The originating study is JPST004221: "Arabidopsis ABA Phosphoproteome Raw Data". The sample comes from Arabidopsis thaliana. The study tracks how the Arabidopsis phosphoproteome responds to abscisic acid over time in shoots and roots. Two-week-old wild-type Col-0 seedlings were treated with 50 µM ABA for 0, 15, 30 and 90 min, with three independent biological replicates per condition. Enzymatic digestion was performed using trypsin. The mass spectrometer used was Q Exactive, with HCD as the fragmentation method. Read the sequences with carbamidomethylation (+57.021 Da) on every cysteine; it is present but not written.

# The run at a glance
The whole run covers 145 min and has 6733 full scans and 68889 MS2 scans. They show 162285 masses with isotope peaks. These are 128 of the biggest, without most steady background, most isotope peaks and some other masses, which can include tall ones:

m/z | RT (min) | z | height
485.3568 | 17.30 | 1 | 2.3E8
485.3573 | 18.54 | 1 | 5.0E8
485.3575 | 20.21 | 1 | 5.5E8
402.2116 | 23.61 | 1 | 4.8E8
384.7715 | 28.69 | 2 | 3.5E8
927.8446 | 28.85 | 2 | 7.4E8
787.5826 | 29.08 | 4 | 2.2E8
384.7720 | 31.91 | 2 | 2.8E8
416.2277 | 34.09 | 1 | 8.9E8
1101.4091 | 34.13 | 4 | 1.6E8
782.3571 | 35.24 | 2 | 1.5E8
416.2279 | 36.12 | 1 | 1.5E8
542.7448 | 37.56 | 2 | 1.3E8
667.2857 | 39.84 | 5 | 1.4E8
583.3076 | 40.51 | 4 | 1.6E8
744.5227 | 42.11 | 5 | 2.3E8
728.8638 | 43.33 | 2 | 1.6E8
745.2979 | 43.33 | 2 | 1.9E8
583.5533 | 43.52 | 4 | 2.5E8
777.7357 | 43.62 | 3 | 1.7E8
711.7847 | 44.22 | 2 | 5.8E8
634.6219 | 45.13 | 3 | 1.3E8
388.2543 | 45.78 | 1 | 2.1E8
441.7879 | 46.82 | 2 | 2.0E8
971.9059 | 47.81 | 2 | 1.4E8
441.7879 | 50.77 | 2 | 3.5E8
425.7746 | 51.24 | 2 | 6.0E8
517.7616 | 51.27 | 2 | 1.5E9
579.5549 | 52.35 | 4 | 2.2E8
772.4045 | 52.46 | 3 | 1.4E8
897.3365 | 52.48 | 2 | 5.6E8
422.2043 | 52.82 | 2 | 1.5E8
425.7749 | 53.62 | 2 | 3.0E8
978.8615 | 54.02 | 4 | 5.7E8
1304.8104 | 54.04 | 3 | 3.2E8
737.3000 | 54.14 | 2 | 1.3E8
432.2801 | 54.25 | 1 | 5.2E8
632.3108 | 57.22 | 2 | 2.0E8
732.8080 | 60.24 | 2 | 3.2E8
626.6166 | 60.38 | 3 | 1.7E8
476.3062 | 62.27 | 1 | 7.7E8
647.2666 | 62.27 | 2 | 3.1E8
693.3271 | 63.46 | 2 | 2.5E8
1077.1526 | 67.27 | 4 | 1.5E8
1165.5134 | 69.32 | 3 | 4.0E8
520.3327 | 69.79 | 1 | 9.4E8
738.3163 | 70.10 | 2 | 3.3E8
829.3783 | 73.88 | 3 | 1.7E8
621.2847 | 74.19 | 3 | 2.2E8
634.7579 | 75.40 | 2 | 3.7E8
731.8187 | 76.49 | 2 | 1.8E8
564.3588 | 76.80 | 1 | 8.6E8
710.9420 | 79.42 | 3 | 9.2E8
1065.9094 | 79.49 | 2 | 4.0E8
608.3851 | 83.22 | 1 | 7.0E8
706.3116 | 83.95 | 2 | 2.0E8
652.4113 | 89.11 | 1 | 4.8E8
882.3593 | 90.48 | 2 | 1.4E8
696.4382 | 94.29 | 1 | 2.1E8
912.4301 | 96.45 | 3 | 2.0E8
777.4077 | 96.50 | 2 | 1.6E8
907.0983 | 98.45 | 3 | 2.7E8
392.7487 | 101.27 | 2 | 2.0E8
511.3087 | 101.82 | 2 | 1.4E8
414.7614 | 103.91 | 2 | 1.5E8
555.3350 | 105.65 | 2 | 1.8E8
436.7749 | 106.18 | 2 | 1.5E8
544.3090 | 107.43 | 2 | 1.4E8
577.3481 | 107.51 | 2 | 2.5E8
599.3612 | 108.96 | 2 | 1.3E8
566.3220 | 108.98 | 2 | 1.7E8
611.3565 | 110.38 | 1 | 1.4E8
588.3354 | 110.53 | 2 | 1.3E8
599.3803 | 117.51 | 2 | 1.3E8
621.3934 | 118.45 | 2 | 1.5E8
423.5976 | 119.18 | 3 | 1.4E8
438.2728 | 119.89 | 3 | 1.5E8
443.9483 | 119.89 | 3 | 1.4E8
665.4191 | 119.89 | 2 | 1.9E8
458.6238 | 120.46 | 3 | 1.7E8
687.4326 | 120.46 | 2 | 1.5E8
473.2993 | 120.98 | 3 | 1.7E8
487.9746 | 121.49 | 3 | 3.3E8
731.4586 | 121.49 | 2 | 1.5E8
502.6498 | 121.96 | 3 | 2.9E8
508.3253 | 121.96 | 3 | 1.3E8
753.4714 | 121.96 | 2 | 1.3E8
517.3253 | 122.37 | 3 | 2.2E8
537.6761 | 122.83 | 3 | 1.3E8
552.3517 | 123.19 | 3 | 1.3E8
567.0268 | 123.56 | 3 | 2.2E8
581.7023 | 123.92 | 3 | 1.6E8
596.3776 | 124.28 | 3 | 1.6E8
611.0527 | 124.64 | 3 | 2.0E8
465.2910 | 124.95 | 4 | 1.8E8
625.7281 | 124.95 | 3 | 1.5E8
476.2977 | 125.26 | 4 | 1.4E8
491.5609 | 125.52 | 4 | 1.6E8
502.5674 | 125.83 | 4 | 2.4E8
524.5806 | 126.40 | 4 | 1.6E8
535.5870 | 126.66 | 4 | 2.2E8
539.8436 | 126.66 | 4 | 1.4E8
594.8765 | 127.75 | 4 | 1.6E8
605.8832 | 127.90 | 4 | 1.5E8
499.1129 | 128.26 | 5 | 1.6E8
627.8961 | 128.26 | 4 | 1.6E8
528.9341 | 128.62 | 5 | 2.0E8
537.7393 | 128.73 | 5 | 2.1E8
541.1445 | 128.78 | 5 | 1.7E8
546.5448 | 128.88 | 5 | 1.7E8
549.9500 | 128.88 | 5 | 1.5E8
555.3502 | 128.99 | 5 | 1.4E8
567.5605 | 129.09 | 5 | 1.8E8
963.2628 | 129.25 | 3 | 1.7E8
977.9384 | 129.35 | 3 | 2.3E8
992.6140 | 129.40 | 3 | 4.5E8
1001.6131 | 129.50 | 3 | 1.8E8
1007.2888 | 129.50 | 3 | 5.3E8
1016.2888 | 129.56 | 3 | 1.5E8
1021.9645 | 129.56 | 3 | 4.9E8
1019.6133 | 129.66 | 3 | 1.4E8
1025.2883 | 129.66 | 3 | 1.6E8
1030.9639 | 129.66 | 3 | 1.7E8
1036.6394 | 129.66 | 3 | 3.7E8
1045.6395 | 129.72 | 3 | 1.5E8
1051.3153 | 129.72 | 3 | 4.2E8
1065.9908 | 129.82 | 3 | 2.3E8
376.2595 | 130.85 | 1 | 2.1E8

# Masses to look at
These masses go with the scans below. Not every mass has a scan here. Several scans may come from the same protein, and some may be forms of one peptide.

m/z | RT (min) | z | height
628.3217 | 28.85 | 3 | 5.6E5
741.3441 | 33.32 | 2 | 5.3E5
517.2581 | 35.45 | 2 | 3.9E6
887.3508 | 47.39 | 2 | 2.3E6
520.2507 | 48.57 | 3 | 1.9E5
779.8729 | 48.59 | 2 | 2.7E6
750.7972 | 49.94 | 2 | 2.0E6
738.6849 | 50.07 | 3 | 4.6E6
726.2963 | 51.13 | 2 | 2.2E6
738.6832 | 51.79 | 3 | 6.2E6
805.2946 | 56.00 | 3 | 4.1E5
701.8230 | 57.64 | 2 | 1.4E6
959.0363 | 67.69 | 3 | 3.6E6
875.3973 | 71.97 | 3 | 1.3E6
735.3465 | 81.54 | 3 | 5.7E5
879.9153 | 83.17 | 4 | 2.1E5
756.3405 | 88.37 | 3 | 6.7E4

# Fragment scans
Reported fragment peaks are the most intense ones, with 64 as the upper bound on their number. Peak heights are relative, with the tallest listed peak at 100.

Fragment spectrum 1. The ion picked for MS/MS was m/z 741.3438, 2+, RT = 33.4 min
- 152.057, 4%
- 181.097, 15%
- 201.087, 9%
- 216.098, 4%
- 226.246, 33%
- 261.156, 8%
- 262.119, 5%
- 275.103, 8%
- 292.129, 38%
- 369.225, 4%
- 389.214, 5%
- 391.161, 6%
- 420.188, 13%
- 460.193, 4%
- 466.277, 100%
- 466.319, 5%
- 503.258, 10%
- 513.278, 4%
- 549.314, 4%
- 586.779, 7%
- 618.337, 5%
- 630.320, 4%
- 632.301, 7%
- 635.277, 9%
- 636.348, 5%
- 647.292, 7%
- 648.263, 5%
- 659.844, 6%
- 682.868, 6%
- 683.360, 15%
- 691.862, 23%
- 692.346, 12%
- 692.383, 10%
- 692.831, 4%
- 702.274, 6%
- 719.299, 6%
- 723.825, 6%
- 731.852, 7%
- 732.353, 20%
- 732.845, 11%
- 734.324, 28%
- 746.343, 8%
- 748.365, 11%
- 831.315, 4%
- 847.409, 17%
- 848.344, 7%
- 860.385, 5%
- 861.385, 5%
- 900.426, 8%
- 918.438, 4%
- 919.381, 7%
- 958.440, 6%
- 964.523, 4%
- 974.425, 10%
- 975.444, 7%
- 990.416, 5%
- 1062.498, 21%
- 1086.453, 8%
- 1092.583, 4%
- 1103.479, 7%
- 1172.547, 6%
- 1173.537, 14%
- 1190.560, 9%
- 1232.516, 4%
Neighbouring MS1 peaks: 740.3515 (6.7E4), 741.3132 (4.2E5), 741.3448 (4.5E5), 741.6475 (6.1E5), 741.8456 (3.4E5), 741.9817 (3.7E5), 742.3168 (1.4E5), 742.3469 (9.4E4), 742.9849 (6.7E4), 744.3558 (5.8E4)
Candidate: YQQSQIST[+79.9663]PPPR (high)
Ions assigned:
  216.098 QS internal
  275.103 b2-NH3
  292.129 b2
  369.225 y3
  420.188 b3
  466.277 y4
  549.314 y5-H3PO4
  586.779 y10-H2O++
  635.277 b5
  636.348 y6-H3PO4
  647.292 y5
  734.324 y6
  748.365 b6
  847.409 y7
  918.438 b8-H3PO4
  958.440 y8-NH3
  964.523 y9-H3PO4
  1062.498 y9
  1092.583 y10-H3PO4
  1172.547 y10-H2O
  1173.537 y10-NH3
  1190.560 y10
Looks chimeric with: FNEQEAEAAEENNNENQNK (3+), giving y2 261.156, b2 262.119, y3 389.214, b3 391.161, y4 503.258, y5 632.301, b5 648.263, b6 719.299, y6 746.343, b7 848.344, y7 860.385, b8 919.381, y8 974.425, b9 990.416, y9 1103.479, y10 1232.516

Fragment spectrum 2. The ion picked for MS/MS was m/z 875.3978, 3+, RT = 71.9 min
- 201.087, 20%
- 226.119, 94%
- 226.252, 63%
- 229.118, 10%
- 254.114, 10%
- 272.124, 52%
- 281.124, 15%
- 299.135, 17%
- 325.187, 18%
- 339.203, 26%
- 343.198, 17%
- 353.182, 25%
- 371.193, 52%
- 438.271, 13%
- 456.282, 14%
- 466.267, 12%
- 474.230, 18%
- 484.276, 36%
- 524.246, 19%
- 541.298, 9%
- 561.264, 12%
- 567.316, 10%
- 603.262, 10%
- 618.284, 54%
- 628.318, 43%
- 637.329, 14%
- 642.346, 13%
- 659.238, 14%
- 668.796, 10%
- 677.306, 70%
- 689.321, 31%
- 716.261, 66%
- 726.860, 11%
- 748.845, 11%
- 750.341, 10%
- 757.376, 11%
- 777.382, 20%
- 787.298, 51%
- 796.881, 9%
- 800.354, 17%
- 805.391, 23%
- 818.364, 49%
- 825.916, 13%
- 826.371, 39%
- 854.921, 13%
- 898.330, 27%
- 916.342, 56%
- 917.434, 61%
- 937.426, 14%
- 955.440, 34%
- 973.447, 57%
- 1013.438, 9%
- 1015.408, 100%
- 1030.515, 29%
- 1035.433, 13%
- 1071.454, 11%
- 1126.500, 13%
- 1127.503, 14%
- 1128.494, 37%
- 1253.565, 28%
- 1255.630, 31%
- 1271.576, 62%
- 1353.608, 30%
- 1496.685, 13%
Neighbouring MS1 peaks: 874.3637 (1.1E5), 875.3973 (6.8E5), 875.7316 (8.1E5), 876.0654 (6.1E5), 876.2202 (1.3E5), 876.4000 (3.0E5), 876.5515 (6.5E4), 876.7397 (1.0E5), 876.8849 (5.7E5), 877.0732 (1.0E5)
Candidate: EAAVLGTDSEPSNPQIVEAGSGSNS[+79.9663]K (low); alternatively EAAVLGTDSEPSNPQIVEAGSGS[+79.9663]NSK (low)
The peaks do not settle the modification site.
Ions assigned, taking the likeliest candidate:
  201.087 b2
  226.119 PQ internal
  229.118 VE internal
  254.114 b3-H2O
  272.124 b3
  281.124 PSN-H2O internal
  299.135 PSN internal
  339.203 PQI internal
  343.198 a4
  353.182 b4-H2O
  371.193 b4
  438.271 PQIV internal
  456.282 a5
  466.267 b5-H2O
  474.230 y5-H3PO4
  484.276 b5
  524.246 PSNPQ internal
  541.298 b6
  561.264 y6-H3PO4
  567.316 PQIVE internal
  618.284 y7-H3PO4
  628.318 y13-H3PO4++
  637.329 PSNPQI internal
  642.346 b7
  659.238 y6
  668.796 y13-NH3++
  677.306 y13++
  689.321 y8-H3PO4
  716.261 y7
  757.376 b8
  777.382 y16-H3PO4++
  787.298 y8
  818.364 y9-H3PO4
  826.371 y16++
  898.330 y9-H2O
  916.342 y9
  917.434 y10-H3PO4
  955.440 b10-H2O
  973.447 b10
  1015.408 y10
  1030.515 y11-H3PO4
  1127.503 y22++
  1128.494 y11
  1253.565 b13-H2O
  1255.630 y13-H3PO4
  1271.576 b13
  1353.608 y13
  1496.685 b15

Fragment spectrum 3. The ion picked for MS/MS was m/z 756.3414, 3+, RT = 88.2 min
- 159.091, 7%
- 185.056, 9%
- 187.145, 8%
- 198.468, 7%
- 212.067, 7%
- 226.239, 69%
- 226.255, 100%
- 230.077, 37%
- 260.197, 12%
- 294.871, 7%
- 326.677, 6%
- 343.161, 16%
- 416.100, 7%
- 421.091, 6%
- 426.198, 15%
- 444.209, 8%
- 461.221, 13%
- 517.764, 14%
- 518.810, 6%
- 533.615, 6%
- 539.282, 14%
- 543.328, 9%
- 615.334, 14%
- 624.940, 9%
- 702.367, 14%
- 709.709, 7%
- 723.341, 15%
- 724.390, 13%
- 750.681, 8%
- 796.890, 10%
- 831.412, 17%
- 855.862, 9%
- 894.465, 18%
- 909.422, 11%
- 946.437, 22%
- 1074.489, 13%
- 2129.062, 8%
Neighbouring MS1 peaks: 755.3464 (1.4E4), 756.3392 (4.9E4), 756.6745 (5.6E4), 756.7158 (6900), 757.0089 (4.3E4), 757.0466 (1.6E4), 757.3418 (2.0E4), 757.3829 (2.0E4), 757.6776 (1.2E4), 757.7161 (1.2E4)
Candidate: DNLTLWTSDM[+15.9949]QDESPEEIK (high)
Ions assigned:
  159.091 imm W
  212.067 b2-H2O
  230.077 b2
  260.197 y2
  343.161 b3
  426.198 b4-H2O
  444.209 b4
  539.282 b5-H2O
  615.334 y5
  702.367 y6
  831.412 y7
  855.862 y14++
  946.437 y8
  1074.489 y9

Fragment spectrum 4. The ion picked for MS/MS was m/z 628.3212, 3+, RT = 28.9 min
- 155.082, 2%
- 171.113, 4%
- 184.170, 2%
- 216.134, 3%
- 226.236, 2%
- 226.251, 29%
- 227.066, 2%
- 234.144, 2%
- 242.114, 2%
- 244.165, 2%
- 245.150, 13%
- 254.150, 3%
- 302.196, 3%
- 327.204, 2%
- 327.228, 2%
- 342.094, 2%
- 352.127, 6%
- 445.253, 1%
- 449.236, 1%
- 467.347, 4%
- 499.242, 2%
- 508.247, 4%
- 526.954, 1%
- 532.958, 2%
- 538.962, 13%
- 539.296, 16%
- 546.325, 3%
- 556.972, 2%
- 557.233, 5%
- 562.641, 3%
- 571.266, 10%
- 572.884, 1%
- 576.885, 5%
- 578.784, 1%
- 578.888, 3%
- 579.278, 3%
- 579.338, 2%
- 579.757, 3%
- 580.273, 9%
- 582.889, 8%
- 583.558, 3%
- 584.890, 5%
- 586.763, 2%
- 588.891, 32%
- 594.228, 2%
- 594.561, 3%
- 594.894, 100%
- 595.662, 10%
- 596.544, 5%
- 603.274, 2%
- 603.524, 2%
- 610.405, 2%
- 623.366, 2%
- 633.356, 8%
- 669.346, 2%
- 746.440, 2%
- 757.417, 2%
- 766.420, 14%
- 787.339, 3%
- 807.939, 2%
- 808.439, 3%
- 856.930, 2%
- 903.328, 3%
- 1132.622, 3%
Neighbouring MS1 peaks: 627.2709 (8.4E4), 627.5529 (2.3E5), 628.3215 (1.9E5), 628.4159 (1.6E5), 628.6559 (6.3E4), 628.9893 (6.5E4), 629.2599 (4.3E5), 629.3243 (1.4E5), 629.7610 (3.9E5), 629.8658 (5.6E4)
Candidate: VAT[+79.9663]PSSKPTSTLSSSKPK (fairly high)
Ions assigned:
  171.113 b2
  244.165 y2
  254.150 b3-H3PO4
  352.127 b3
  546.325 y5
  595.662 p-H3PO4+++
  633.356 y6
  746.440 y7
  757.417 y15-H2O++
  766.420 y15++
  807.939 y16-H3PO4++
  808.439 y16-H3PO4++ M+1
  856.930 y16++
  1132.622 y11

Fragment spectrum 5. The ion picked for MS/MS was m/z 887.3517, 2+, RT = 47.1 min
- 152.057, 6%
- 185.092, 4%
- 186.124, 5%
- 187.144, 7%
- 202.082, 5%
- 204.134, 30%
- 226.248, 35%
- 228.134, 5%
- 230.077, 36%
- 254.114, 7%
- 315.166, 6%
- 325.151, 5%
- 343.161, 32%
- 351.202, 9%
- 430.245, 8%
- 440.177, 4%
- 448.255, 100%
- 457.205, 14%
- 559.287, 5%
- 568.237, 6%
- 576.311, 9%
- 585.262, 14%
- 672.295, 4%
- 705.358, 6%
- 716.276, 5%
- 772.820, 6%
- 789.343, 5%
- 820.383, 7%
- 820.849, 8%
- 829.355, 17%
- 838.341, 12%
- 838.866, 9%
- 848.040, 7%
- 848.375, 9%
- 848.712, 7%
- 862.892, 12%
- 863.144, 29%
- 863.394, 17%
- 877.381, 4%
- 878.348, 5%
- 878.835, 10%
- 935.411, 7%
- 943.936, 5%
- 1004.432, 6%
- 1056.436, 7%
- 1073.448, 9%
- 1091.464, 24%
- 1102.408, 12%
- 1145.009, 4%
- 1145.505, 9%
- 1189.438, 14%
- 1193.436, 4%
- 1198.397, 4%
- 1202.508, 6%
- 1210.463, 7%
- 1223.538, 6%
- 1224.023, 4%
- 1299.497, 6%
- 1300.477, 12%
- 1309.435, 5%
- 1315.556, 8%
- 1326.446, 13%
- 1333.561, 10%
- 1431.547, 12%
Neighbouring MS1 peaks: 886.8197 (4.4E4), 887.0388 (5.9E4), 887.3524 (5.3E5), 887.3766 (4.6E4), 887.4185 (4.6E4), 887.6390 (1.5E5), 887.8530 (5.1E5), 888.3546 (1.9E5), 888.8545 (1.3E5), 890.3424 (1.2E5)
Candidate: NDLNQSS[+79.9663]DDEQPFGK (high)
Ions assigned:
  186.124 y2-H2O
  202.082 a2
  204.134 y2
  228.134 LN internal
  230.077 b2
  315.166 a3
  325.151 b3-H2O
  343.161 b3
  351.202 y3
  430.245 y4-H2O
  440.177 b4-NH3
  448.255 y4
  457.205 b4
  559.287 y5-NH3
  568.237 b5-NH3
  576.311 y5
  585.262 b5
  672.295 b6
  705.358 y6
  716.276 y12++
  772.820 y13++
  820.383 y7
  878.348 p-H2O++
  878.835 p-NH3++
  935.411 y8
  1004.432 y9-H3PO4
  1091.464 y10-H3PO4
  1102.408 y9
  1189.438 y10
  1198.397 b10
  1299.497 y11-H2O
  1300.477 y11-NH3
  1326.446 b11
  1333.561 y12-H3PO4
  1431.547 y12

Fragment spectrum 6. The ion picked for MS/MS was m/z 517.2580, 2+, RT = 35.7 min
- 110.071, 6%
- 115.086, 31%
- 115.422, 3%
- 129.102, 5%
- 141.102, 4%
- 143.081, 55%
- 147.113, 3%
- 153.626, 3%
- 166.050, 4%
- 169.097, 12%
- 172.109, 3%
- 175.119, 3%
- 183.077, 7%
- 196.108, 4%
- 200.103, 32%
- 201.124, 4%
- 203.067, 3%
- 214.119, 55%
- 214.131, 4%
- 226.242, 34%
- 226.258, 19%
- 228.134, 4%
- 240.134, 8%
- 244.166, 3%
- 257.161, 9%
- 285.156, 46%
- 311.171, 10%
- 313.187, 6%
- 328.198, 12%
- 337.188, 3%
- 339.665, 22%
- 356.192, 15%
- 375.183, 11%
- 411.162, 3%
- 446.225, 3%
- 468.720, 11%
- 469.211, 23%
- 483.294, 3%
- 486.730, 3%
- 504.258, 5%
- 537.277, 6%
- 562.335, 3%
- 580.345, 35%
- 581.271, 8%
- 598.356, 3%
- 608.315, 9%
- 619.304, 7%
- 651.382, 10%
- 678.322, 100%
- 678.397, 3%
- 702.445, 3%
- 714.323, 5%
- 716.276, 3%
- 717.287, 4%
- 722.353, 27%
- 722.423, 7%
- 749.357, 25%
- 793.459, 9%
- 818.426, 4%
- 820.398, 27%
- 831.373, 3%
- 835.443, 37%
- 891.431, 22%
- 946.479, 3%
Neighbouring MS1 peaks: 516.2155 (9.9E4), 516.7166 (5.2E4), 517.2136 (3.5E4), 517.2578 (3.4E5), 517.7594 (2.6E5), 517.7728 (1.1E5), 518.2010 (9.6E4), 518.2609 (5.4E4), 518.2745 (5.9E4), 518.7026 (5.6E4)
Candidate: AAAAAPGLS[+79.9663]PK (high)
Ions assigned:
  115.086 a2
  129.102 y1-H2O
  141.102 AP-CO internal
  143.081 b2
  147.113 y1
  169.097 AP internal
  196.108 b3-H2O
  214.119 b3
  240.134 AAP internal
  244.166 y2
  257.161 a4
  285.156 b4
  311.171 AAAP internal
  313.187 y3-H3PO4
  328.198 a5
  339.665 y6++
  356.192 b5
  375.183 y7++
  411.162 y3
  446.225 y9++
  483.294 y5-H3PO4
  580.345 y6-H3PO4
  581.271 y5
  651.382 y7-H3PO4
  678.322 y6
  722.423 y8-H3PO4
  749.357 y7
  793.459 y9-H3PO4
  820.398 y8
  891.431 y9
Looks chimeric with: AQINATFNR (2+), giving y1 175.119, b2 200.103, y4 537.277, y5 608.315, y6 722.353, y7 835.443

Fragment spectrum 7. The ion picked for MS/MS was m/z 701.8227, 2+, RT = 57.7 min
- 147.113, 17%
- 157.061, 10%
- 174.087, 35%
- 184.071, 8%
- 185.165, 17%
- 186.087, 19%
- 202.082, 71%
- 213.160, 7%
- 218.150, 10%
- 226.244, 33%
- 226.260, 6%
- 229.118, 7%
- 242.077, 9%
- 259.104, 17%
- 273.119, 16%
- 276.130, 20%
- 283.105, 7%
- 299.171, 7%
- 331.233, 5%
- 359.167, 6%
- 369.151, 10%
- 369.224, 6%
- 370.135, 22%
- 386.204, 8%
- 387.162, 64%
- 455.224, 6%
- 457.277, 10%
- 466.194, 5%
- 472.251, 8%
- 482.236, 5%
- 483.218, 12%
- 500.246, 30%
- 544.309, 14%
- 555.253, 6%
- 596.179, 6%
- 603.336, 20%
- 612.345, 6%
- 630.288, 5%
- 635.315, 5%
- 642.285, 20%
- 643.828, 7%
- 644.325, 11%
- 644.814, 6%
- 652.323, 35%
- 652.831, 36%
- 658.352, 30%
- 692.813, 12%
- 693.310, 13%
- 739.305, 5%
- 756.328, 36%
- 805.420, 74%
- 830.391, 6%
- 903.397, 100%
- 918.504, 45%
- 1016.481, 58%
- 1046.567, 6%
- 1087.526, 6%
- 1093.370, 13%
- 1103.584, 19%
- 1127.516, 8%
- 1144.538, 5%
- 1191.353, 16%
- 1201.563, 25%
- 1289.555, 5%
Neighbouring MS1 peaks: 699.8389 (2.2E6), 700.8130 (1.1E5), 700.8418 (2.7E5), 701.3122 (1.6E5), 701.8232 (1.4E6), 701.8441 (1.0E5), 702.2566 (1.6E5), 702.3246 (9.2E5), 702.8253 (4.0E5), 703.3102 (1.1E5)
Candidate: NSGQIFNSGS[+79.9663]LAK (high)
Ions assigned:
  147.113 y1
  174.087 a2
  184.071 b2-H2O
  186.087 GQ internal
  202.082 b2
  218.150 y2
  242.077 b3-NH3
  259.104 b3
  273.119 SGQ internal
  299.171 GQI internal
  331.233 y3
  359.167 a4
  369.151 b4-H2O
  370.135 b4-NH3
  386.204 SGQI internal
  387.162 b4
  457.277 y5-H3PO4
  472.251 a5
  482.236 b5-H2O
  483.218 b5-NH3
  500.246 b5
  544.309 y6-H3PO4
  555.253 y5
  630.288 b6-NH3
  642.285 y6
  652.831 p-H3PO4++
  658.352 y7-H3PO4
  692.813 p-H2O++
  693.310 p-NH3++
  739.305 y7-NH3
  756.328 y7
  805.420 y8-H3PO4
  903.397 y8
  918.504 y9-H3PO4
  1016.481 y9
  1046.567 y10-H3PO4
  1087.526 b11-H3PO4
  1103.584 y11-H3PO4
  1127.516 y10-NH3
  1144.538 y10
  1201.563 y11

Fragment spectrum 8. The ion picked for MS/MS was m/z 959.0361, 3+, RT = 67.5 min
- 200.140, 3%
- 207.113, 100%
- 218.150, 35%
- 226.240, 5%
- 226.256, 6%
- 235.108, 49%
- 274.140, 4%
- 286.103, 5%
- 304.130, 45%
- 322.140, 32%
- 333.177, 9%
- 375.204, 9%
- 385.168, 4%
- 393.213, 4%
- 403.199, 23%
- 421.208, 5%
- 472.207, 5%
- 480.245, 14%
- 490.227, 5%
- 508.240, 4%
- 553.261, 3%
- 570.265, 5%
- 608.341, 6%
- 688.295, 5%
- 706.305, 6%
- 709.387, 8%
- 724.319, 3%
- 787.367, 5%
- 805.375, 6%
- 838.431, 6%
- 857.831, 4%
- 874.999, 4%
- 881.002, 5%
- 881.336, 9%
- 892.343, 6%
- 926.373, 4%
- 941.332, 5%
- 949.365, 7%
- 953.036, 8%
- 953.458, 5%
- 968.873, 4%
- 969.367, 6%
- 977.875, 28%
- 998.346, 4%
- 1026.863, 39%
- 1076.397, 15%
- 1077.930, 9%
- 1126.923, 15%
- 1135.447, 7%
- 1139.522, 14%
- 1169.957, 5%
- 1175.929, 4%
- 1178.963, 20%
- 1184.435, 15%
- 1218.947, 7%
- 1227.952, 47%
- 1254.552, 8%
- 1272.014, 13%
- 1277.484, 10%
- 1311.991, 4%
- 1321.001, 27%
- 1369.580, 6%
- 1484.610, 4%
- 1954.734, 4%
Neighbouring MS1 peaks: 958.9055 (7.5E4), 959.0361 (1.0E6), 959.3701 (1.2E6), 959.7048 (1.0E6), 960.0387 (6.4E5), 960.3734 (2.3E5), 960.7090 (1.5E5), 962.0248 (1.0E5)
Candidate: SFSVSDTVGNS[+79.9663]DDDDDGEDETKFDAK (high)
Ions assigned:
  200.140 y2-H2O
  207.113 a2
  218.150 y2
  235.108 b2
  274.140 SVS internal
  304.130 b3-H2O
  322.140 b3
  333.177 y3
  393.213 a4
  403.199 b4-H2O
  421.208 b4
  480.245 y4
  490.227 b5-H2O
  508.240 b5
  570.265 y10++
  608.341 y5
  706.305 b7-H2O
  709.387 y6
  724.319 b7
  805.375 b8-H2O
  838.431 y7
  857.831 y15++
  881.002 y24+++
  881.336 y24+++ M+1
  892.343 y16-H3PO4++
  926.373 p-H3PO4+++
  941.332 y16++
  949.365 y17-H3PO4++
  953.036 p-H2O+++
  953.458 y8
  977.875 y18-H3PO4++
  998.346 y17++
  1026.863 y18++
  1076.397 y19++
  1077.930 y20-H3PO4++
  1126.923 y20++
  1135.447 y21-H3PO4++
  1139.522 y10
  1175.929 y21-NH3++
  1178.963 y22-H3PO4++
  1184.435 y21++
  1218.947 y22-H2O++
  1227.952 y22++
  1254.552 y11
  1272.014 y24-H3PO4++
  1277.484 y23++
  1311.991 y24-H2O++
  1321.001 y24++
  1369.580 y12
  1484.610 y13
  1954.734 y18-H3PO4

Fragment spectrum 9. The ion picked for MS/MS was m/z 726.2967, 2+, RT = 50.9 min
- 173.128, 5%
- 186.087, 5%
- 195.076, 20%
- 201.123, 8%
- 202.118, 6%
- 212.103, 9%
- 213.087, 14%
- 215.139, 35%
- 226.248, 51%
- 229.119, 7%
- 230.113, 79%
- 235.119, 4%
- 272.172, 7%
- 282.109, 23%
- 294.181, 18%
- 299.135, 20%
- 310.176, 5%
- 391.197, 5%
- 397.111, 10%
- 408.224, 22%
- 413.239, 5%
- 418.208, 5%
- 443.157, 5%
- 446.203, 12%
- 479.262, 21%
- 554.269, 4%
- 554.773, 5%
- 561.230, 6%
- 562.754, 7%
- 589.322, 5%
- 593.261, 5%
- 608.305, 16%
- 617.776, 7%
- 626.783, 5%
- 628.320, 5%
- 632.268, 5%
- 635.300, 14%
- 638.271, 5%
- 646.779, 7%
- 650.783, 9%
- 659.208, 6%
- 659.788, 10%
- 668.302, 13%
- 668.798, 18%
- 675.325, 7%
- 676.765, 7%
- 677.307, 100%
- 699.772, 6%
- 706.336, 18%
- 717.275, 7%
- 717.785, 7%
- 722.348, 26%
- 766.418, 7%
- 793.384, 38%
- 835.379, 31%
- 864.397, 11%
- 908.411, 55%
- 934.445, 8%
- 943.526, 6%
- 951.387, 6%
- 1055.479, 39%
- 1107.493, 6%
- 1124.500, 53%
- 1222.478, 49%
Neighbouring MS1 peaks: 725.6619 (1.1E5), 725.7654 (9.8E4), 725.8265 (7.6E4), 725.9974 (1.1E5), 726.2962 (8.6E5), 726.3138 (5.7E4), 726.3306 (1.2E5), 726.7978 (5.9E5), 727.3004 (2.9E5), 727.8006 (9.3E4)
Candidate: TQS[+79.9663]FDANEANFK (high)
Ions assigned:
  186.087 AN internal
  202.118 a2
  212.103 b2-H2O
  213.087 b2-NH3
  230.113 b2
  294.181 y2
  299.135 b3-H3PO4
  391.197 y3-NH3
  397.111 b3
  408.224 y3
  446.203 b4-H3PO4
  479.262 y4
  561.230 b5-H3PO4
  562.754 y10-H3PO4++
  608.305 y5
  626.783 y11-H3PO4++
  632.268 b6-H3PO4
  659.208 b5
  677.307 p-H3PO4++
  717.785 p-NH3++
  722.348 y6
  793.384 y7
  908.411 y8
  1055.479 y9
  1124.500 y10-H3PO4
  1222.478 y10

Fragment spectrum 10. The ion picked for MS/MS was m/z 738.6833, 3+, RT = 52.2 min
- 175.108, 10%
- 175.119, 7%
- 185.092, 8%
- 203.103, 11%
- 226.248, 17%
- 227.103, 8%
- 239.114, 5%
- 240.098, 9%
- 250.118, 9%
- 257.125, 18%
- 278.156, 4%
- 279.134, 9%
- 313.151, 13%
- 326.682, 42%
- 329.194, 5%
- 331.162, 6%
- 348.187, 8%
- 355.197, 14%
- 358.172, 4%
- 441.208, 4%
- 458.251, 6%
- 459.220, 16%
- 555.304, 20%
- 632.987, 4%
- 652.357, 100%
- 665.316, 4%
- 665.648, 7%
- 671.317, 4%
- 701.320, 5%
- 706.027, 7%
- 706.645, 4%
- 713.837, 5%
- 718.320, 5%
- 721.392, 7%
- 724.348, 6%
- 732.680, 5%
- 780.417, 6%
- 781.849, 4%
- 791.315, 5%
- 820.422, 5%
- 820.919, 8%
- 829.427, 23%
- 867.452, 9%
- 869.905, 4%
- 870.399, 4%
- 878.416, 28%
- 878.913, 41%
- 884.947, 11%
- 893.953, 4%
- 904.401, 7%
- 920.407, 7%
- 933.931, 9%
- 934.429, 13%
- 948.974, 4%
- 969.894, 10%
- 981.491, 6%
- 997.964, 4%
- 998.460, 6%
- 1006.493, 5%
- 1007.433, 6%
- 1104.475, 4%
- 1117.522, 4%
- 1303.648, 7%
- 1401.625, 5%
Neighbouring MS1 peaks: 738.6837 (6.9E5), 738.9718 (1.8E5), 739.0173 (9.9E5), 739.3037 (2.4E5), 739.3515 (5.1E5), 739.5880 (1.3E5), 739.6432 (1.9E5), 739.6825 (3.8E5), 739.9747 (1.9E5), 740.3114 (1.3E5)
Candidate: TTQQPEKPGS[+79.9663]VNSQPPPWR (high)
Ions assigned:
  175.108 a2
  175.119 y1
  185.092 b2-H2O
  203.103 b2
  227.103 PE internal
  257.125 QQ internal
  278.156 y4++
  313.151 b3-H2O
  326.682 y5++
  331.162 b3
  355.197 PEK internal
  358.172 TQQ internal
  441.208 b4-H2O
  458.251 y3
  459.220 b4
  555.304 y4
  652.357 y5
  671.317 y17+++
  701.320 y12++
  706.027 p-H3PO4+++
  732.680 p-H2O+++
  780.417 y6
  781.849 b14++
  829.427 y15-H3PO4++
  867.452 y7
  878.416 y15++
  878.913 y15++ M+1
  933.931 y16-NH3++
  934.429 y16-NH3++ M+1
  981.491 y8
  997.964 y17-NH3++
  998.460 y17-NH3++ M+1
  1303.648 y12-H3PO4
  1401.625 y12

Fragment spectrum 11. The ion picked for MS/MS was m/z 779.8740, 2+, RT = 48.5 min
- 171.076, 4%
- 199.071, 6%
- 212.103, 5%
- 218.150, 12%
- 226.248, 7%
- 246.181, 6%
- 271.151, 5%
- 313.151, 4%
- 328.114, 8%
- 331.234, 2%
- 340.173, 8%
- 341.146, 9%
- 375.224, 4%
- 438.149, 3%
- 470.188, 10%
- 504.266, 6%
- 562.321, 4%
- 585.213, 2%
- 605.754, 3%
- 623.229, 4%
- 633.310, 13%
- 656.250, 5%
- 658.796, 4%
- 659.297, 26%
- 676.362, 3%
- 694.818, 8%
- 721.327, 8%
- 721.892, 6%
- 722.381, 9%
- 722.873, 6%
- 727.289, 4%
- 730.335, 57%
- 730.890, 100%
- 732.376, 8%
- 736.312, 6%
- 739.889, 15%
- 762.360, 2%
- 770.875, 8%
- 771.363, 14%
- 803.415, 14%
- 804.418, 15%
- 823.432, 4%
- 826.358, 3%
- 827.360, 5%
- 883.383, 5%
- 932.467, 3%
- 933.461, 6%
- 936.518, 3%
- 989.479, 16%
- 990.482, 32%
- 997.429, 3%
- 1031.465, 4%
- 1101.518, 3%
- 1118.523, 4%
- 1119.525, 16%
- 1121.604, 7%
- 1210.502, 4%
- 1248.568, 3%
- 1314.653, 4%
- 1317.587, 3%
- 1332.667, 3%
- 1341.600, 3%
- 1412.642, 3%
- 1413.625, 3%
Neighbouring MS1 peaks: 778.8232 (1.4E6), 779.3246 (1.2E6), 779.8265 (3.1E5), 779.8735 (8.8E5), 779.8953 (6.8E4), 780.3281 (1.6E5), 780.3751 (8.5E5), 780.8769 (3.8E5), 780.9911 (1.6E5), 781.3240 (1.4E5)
Candidate: RNS[+79.9663]GQIFNSGSLAK (high)
Ions assigned:
  218.150 y2
  271.151 b2
  331.234 y3
  340.173 b3-H3PO4
  438.149 b3
  562.321 y6
  605.754 b11-H2O++
  623.229 b5
  676.362 y7
  730.890 p-H3PO4++
  736.312 b6
  770.875 p-H2O++
  771.363 p-NH3++
  823.432 y8
  883.383 b7
  936.518 y9
  997.429 b8
  1121.604 y11
  1210.502 b11-H2O
  1314.653 b13-H3PO4
  1341.600 b12
  1412.642 b13

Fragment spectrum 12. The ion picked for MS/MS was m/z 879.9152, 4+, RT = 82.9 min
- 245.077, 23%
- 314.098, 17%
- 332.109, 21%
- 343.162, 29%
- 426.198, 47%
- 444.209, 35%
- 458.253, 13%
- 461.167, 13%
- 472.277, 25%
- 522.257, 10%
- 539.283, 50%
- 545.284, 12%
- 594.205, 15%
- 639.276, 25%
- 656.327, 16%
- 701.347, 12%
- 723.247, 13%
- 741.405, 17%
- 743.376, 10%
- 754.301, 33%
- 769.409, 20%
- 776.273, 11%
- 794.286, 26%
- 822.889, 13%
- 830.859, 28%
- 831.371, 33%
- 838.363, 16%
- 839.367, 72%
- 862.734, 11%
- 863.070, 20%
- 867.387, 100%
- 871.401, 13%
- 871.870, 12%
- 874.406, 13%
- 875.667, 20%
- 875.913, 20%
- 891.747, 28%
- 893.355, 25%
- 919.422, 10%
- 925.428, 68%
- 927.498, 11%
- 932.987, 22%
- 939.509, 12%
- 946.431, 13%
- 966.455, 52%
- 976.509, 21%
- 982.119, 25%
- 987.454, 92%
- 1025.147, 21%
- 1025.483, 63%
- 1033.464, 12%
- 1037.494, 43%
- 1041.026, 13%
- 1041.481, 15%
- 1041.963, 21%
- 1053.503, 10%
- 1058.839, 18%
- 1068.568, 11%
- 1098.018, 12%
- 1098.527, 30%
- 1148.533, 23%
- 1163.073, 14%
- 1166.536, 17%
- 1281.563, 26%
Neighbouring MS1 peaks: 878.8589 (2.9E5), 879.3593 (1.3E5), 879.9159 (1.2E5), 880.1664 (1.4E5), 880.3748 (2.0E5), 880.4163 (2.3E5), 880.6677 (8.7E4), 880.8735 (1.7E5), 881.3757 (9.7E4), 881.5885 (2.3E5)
Candidate: DNLTLWTSDM[+15.9949]QDESPEEIKEAAAPKPAEEQK (fairly high)
Ions assigned:
  314.098 DES-H2O internal
  332.109 DES internal
  343.162 b3
  426.198 b4-H2O
  444.209 b4
  539.283 b5-H2O
  701.347 y6
  743.376 b6
  862.734 y23+++
  863.070 y23+++ M+1
  875.667 p-NH3++++
  875.913 p-NH3++++ M+1
  891.747 y24+++
  925.428 y25+++
  932.987 y17++
  976.509 y18++
  987.454 y26+++
  1025.147 y27+++
  1025.483 y27+++ M+1
  1041.026 y19++
  1058.839 y28+++
  1068.568 y10
  1098.527 y20++

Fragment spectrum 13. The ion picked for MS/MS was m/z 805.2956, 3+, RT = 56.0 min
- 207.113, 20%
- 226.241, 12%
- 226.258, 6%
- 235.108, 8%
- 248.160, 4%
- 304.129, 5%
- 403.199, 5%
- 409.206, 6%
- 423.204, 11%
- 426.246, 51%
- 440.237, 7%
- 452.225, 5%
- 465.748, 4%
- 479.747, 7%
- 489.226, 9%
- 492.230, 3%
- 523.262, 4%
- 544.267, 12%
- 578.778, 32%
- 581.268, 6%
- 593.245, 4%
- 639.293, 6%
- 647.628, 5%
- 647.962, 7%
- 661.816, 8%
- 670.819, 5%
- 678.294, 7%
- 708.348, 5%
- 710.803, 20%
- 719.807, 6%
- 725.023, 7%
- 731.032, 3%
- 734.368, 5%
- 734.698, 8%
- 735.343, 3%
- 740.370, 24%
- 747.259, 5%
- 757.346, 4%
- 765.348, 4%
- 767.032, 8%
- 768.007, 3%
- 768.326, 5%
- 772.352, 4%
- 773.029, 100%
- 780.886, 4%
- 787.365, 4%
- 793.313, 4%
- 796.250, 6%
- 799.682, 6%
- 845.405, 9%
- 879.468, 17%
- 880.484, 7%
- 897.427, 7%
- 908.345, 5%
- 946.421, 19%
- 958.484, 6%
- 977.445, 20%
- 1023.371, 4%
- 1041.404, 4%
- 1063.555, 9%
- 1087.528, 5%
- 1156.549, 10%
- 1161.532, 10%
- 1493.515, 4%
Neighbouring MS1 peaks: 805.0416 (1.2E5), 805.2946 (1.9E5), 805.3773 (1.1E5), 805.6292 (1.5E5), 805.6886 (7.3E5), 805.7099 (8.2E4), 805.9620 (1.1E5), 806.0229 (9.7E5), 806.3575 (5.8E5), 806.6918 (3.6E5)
Relative to scan 8, the neutral mass is about 461.22 Da lighter. Shared peaks include scan 8's b2. Shifted by that mass: scan 8's y6 to 248.160 (y2 here), y8 to 492.230 (y4 here), y10 to 678.294 (y6 here), y11 to 793.313 (y7 here), y12 to 908.345 (y8 here).
Candidate: SFSVSDTVGNS[+79.9663]DDDDDGEDETK (fairly high)
Ions assigned:
  207.113 a2
  235.108 b2
  248.160 y2
  304.129 b3-H2O
  403.199 b4-H2O
  492.230 y4
  678.294 y6
  747.259 y14-H3PO4++
  793.313 y7
  796.250 y14++
  908.345 y8
  1023.371 y9
  1041.404 y20-H3PO4++
  1493.515 y14-H3PO4

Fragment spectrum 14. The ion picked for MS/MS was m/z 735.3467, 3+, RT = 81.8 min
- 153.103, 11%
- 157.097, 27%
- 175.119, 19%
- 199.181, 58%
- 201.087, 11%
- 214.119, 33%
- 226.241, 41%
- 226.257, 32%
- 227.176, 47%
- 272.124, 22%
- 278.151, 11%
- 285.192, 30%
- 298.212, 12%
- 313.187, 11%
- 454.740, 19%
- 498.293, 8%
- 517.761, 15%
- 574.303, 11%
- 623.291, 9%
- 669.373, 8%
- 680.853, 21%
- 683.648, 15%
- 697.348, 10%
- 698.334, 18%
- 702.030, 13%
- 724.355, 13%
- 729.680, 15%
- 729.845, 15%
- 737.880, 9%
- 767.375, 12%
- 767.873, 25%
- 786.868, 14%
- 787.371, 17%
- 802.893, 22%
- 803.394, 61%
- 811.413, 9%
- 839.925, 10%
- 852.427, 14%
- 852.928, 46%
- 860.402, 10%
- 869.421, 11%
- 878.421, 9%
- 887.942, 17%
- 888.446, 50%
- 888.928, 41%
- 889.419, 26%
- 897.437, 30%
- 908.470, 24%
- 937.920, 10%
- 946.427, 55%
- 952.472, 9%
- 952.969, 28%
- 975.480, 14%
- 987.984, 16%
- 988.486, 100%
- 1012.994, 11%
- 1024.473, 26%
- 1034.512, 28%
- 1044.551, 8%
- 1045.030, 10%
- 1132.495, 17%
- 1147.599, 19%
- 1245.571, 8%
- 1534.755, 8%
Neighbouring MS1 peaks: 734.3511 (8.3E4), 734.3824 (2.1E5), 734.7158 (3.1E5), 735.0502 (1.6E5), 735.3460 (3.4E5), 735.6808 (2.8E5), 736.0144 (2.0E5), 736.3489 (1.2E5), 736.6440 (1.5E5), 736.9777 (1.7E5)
Candidate: GVGVDGFNGGVIGS[+79.9663]PINQGSHR (high)
Ions assigned:
  157.097 b2
  175.119 y1
  214.119 b3
  272.124 GVD internal
  285.192 a4
  313.187 b4
  454.740 y8++
  517.761 y10-H3PO4++
  574.303 y11-H3PO4++
  623.291 y11++
  680.853 y14-H3PO4++
  698.334 y6
  729.845 y14++
  737.880 y15-H3PO4++
  786.868 y15++
  787.371 y15++ M+1
  811.413 y7
  839.925 y17-H3PO4++
  897.437 y18-H3PO4++
  908.470 y8
  937.920 y18-NH3++
  946.427 y18++
  975.480 y20-H3PO4++
  1024.473 y20++
  1034.512 y10-H3PO4
  1132.495 y10
  1147.599 y11-H3PO4
  1245.571 y11

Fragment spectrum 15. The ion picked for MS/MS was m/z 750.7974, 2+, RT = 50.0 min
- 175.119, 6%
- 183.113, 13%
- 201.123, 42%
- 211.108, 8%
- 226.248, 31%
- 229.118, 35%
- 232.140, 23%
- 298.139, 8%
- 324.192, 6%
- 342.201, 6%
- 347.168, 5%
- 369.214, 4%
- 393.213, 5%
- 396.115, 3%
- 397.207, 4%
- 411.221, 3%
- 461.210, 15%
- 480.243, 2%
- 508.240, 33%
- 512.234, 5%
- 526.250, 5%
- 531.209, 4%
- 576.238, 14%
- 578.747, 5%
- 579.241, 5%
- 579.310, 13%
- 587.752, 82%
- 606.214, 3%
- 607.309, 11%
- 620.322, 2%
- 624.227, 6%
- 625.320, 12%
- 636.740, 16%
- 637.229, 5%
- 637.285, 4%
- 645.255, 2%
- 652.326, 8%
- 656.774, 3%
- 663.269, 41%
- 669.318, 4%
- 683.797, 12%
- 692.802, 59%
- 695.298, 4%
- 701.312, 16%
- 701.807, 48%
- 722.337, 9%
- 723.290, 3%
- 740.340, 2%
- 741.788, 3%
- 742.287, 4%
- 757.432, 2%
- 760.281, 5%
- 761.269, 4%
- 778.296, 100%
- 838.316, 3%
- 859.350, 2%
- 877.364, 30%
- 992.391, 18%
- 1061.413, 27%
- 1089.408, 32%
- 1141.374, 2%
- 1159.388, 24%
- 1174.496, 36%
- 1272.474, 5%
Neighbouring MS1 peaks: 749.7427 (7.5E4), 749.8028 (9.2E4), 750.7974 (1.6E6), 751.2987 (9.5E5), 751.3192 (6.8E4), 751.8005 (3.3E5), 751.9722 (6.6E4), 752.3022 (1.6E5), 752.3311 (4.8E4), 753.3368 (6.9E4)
Candidate: EVLS[+79.9663]DVDSDNDGR (high)
Ions assigned:
  175.119 y1
  201.123 a2
  211.108 b2-H2O
  229.118 b2
  232.140 y2
  324.192 b3-H2O
  342.201 b3
  347.168 y3
  396.115 LS[+79.9663]D internal
  411.221 b4-H3PO4
  461.210 y4
  526.250 b5-H3PO4
  531.209 y10-H3PO4++
  576.238 y5
  587.752 y11-H3PO4++
  606.214 b5-H2O
  624.227 b5
  625.320 b6-H3PO4
  636.740 y11++
  637.285 y12-H3PO4++
  645.255 y6-H2O
  663.269 y6
  695.298 a6
  701.807 p-H3PO4++
  723.290 b6
  740.340 b7-H3PO4
  741.788 p-H2O++
  742.287 p-NH3++
  760.281 y7-H2O
  761.269 y7-NH3
  778.296 y7
  838.316 b7
  859.350 y8-H2O
  877.364 y8
  992.391 y9
  1061.413 y10-H3PO4
  1141.374 y10-H2O
  1159.388 y10
  1174.496 y11-H3PO4
  1272.474 y11

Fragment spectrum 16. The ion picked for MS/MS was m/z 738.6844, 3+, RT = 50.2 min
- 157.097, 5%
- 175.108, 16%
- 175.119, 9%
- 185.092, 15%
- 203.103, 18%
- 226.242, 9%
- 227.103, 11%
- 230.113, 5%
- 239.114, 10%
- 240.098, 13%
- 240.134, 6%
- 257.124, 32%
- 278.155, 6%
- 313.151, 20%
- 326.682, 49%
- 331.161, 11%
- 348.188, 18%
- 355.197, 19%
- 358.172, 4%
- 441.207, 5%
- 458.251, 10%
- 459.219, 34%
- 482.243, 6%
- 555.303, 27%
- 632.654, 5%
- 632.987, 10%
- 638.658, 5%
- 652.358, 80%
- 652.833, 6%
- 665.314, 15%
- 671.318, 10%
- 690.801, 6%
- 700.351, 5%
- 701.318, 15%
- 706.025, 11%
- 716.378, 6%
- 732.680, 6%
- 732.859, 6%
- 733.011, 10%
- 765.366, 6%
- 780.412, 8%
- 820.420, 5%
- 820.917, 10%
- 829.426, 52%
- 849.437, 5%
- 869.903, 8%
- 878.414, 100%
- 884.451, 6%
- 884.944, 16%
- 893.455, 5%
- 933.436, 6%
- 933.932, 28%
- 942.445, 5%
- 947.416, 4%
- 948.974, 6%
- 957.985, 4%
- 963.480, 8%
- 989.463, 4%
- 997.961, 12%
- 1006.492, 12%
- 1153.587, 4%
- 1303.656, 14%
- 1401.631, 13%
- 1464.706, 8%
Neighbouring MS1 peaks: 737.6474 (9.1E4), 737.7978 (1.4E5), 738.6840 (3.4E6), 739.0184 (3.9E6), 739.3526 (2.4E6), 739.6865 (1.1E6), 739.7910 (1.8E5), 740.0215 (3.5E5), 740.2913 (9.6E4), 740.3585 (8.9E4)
Same precursor as scan 10, but 2 min earlier. A modification may sit on another residue here, which would move the fragments between the two sites. Recurring here: scan 10's y4++, y5, y5++, y6, y12, y12++, y15++ and y17+++.
Candidate: TTQQPEKPGSVNS[+79.9663]QPPPWR (high)
Ions assigned:
  175.108 a2
  175.119 y1
  185.092 b2-H2O
  203.103 b2
  227.103 PE internal
  230.113 TQ internal
  257.124 QQ internal
  278.155 y4++
  313.151 b3-H2O
  326.682 y5++
  331.161 b3
  355.197 PEK internal
  358.172 TQQ internal
  441.207 b4-H2O
  458.251 y3
  459.219 b4
  482.243 y8-H3PO4++
  555.303 y4
  652.358 y5
  671.318 y17+++
  701.318 y12++
  706.025 p-H3PO4+++
  716.378 y13-H3PO4++
  732.680 p-H2O+++
  732.859 b14-H3PO4++
  733.011 p-NH3+++
  765.366 y13++
  780.412 y6
  829.426 y15-H3PO4++
  849.437 y7-H3PO4
  878.414 y15++
  893.455 y16-H3PO4++
  933.436 y16-H2O++
  933.932 y16-NH3++
  942.445 y16++
  947.416 y7
  963.480 y8-H3PO4
  997.961 y17-NH3++
  1153.587 b11
  1303.656 y12-H3PO4
  1401.631 y12
  1464.706 b14-H3PO4

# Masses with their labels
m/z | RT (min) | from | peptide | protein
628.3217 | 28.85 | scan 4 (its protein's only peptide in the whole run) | VAT[+79.9663]PSSKPTSTLSSSKPK | ILP1 (rests on one peptide)
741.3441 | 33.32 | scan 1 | YQQSQIST[+79.9663]PPPR | CKL2
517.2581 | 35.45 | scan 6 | AAAAAPGLS[+79.9663]PK | CPK9
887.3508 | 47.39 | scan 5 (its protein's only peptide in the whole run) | NDLNQSS[+79.9663]DDEQPFGK | At3g19520 (rests on one peptide)
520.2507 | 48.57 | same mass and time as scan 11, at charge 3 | RNS[+79.9663]GQIFNSGSLAK | CKL2
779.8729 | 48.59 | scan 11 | RNS[+79.9663]GQIFNSGSLAK | CKL2
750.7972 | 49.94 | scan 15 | EVLS[+79.9663]DVDSDNDGR | CPK9
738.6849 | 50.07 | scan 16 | TTQQPEKPGSVNS[+79.9663]QPPPWR | CPK9
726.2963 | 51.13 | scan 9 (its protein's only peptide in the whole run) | TQS[+79.9663]FDANEANFK | non-specific serine/threonine protein kinase (A0A654G6K2) (rests on one peptide)
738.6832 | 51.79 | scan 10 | TTQQPEKPGS[+79.9663]VNSQPPPWR | CPK9
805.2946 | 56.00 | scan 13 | SFSVSDTVGNS[+79.9663]DDDDDGEDETK | CYP57
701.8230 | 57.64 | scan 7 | NSGQIFNSGS[+79.9663]LAK | CKL2
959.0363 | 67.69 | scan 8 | SFSVSDTVGNS[+79.9663]DDDDDGEDETKFDAK | CYP57
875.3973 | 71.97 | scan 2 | EAAVLGTDSEPSNPQIVEAGSGSNS[+79.9663]K (site uncertain) | CKL2
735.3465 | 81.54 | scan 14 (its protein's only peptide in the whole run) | GVGVDGFNGGVIGS[+79.9663]PINQGSHR | ML4 (rests on one peptide)
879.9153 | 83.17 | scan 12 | DNLTLWTSDM[+15.9949]QDESPEEIKEAAAPKPAEEQK | GRF4
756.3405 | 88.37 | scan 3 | DNLTLWTSDM[+15.9949]QDESPEEIK | GRF4

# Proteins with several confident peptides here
- Scans 1, 2, 7 and 11: 4 peptides of Casein kinase 1-like protein 2 (CKL2, Q9CAI5). These scans cover residues 294-305, 345-358 and 397-422 of its 465 residues.
- Scans 3 and 12: 2 peptides of 14-3-3-like protein GF14 phi (GRF4, P46077). These scans cover residues 235-265 of its 267 residues.
- Scans 6, 10, 15 and 16: 3 peptides of Calcium-dependent protein kinase 9 (CPK9, Q38868). These scans cover residues 42-71 and 506-518 of its 541 residues.
- Scans 8 and 13: 2 peptides of Peptidyl-prolyl cis-trans isomerase CYP57 (CYP57, Q6Q152). These scans cover residues 275-300 of its 504 residues.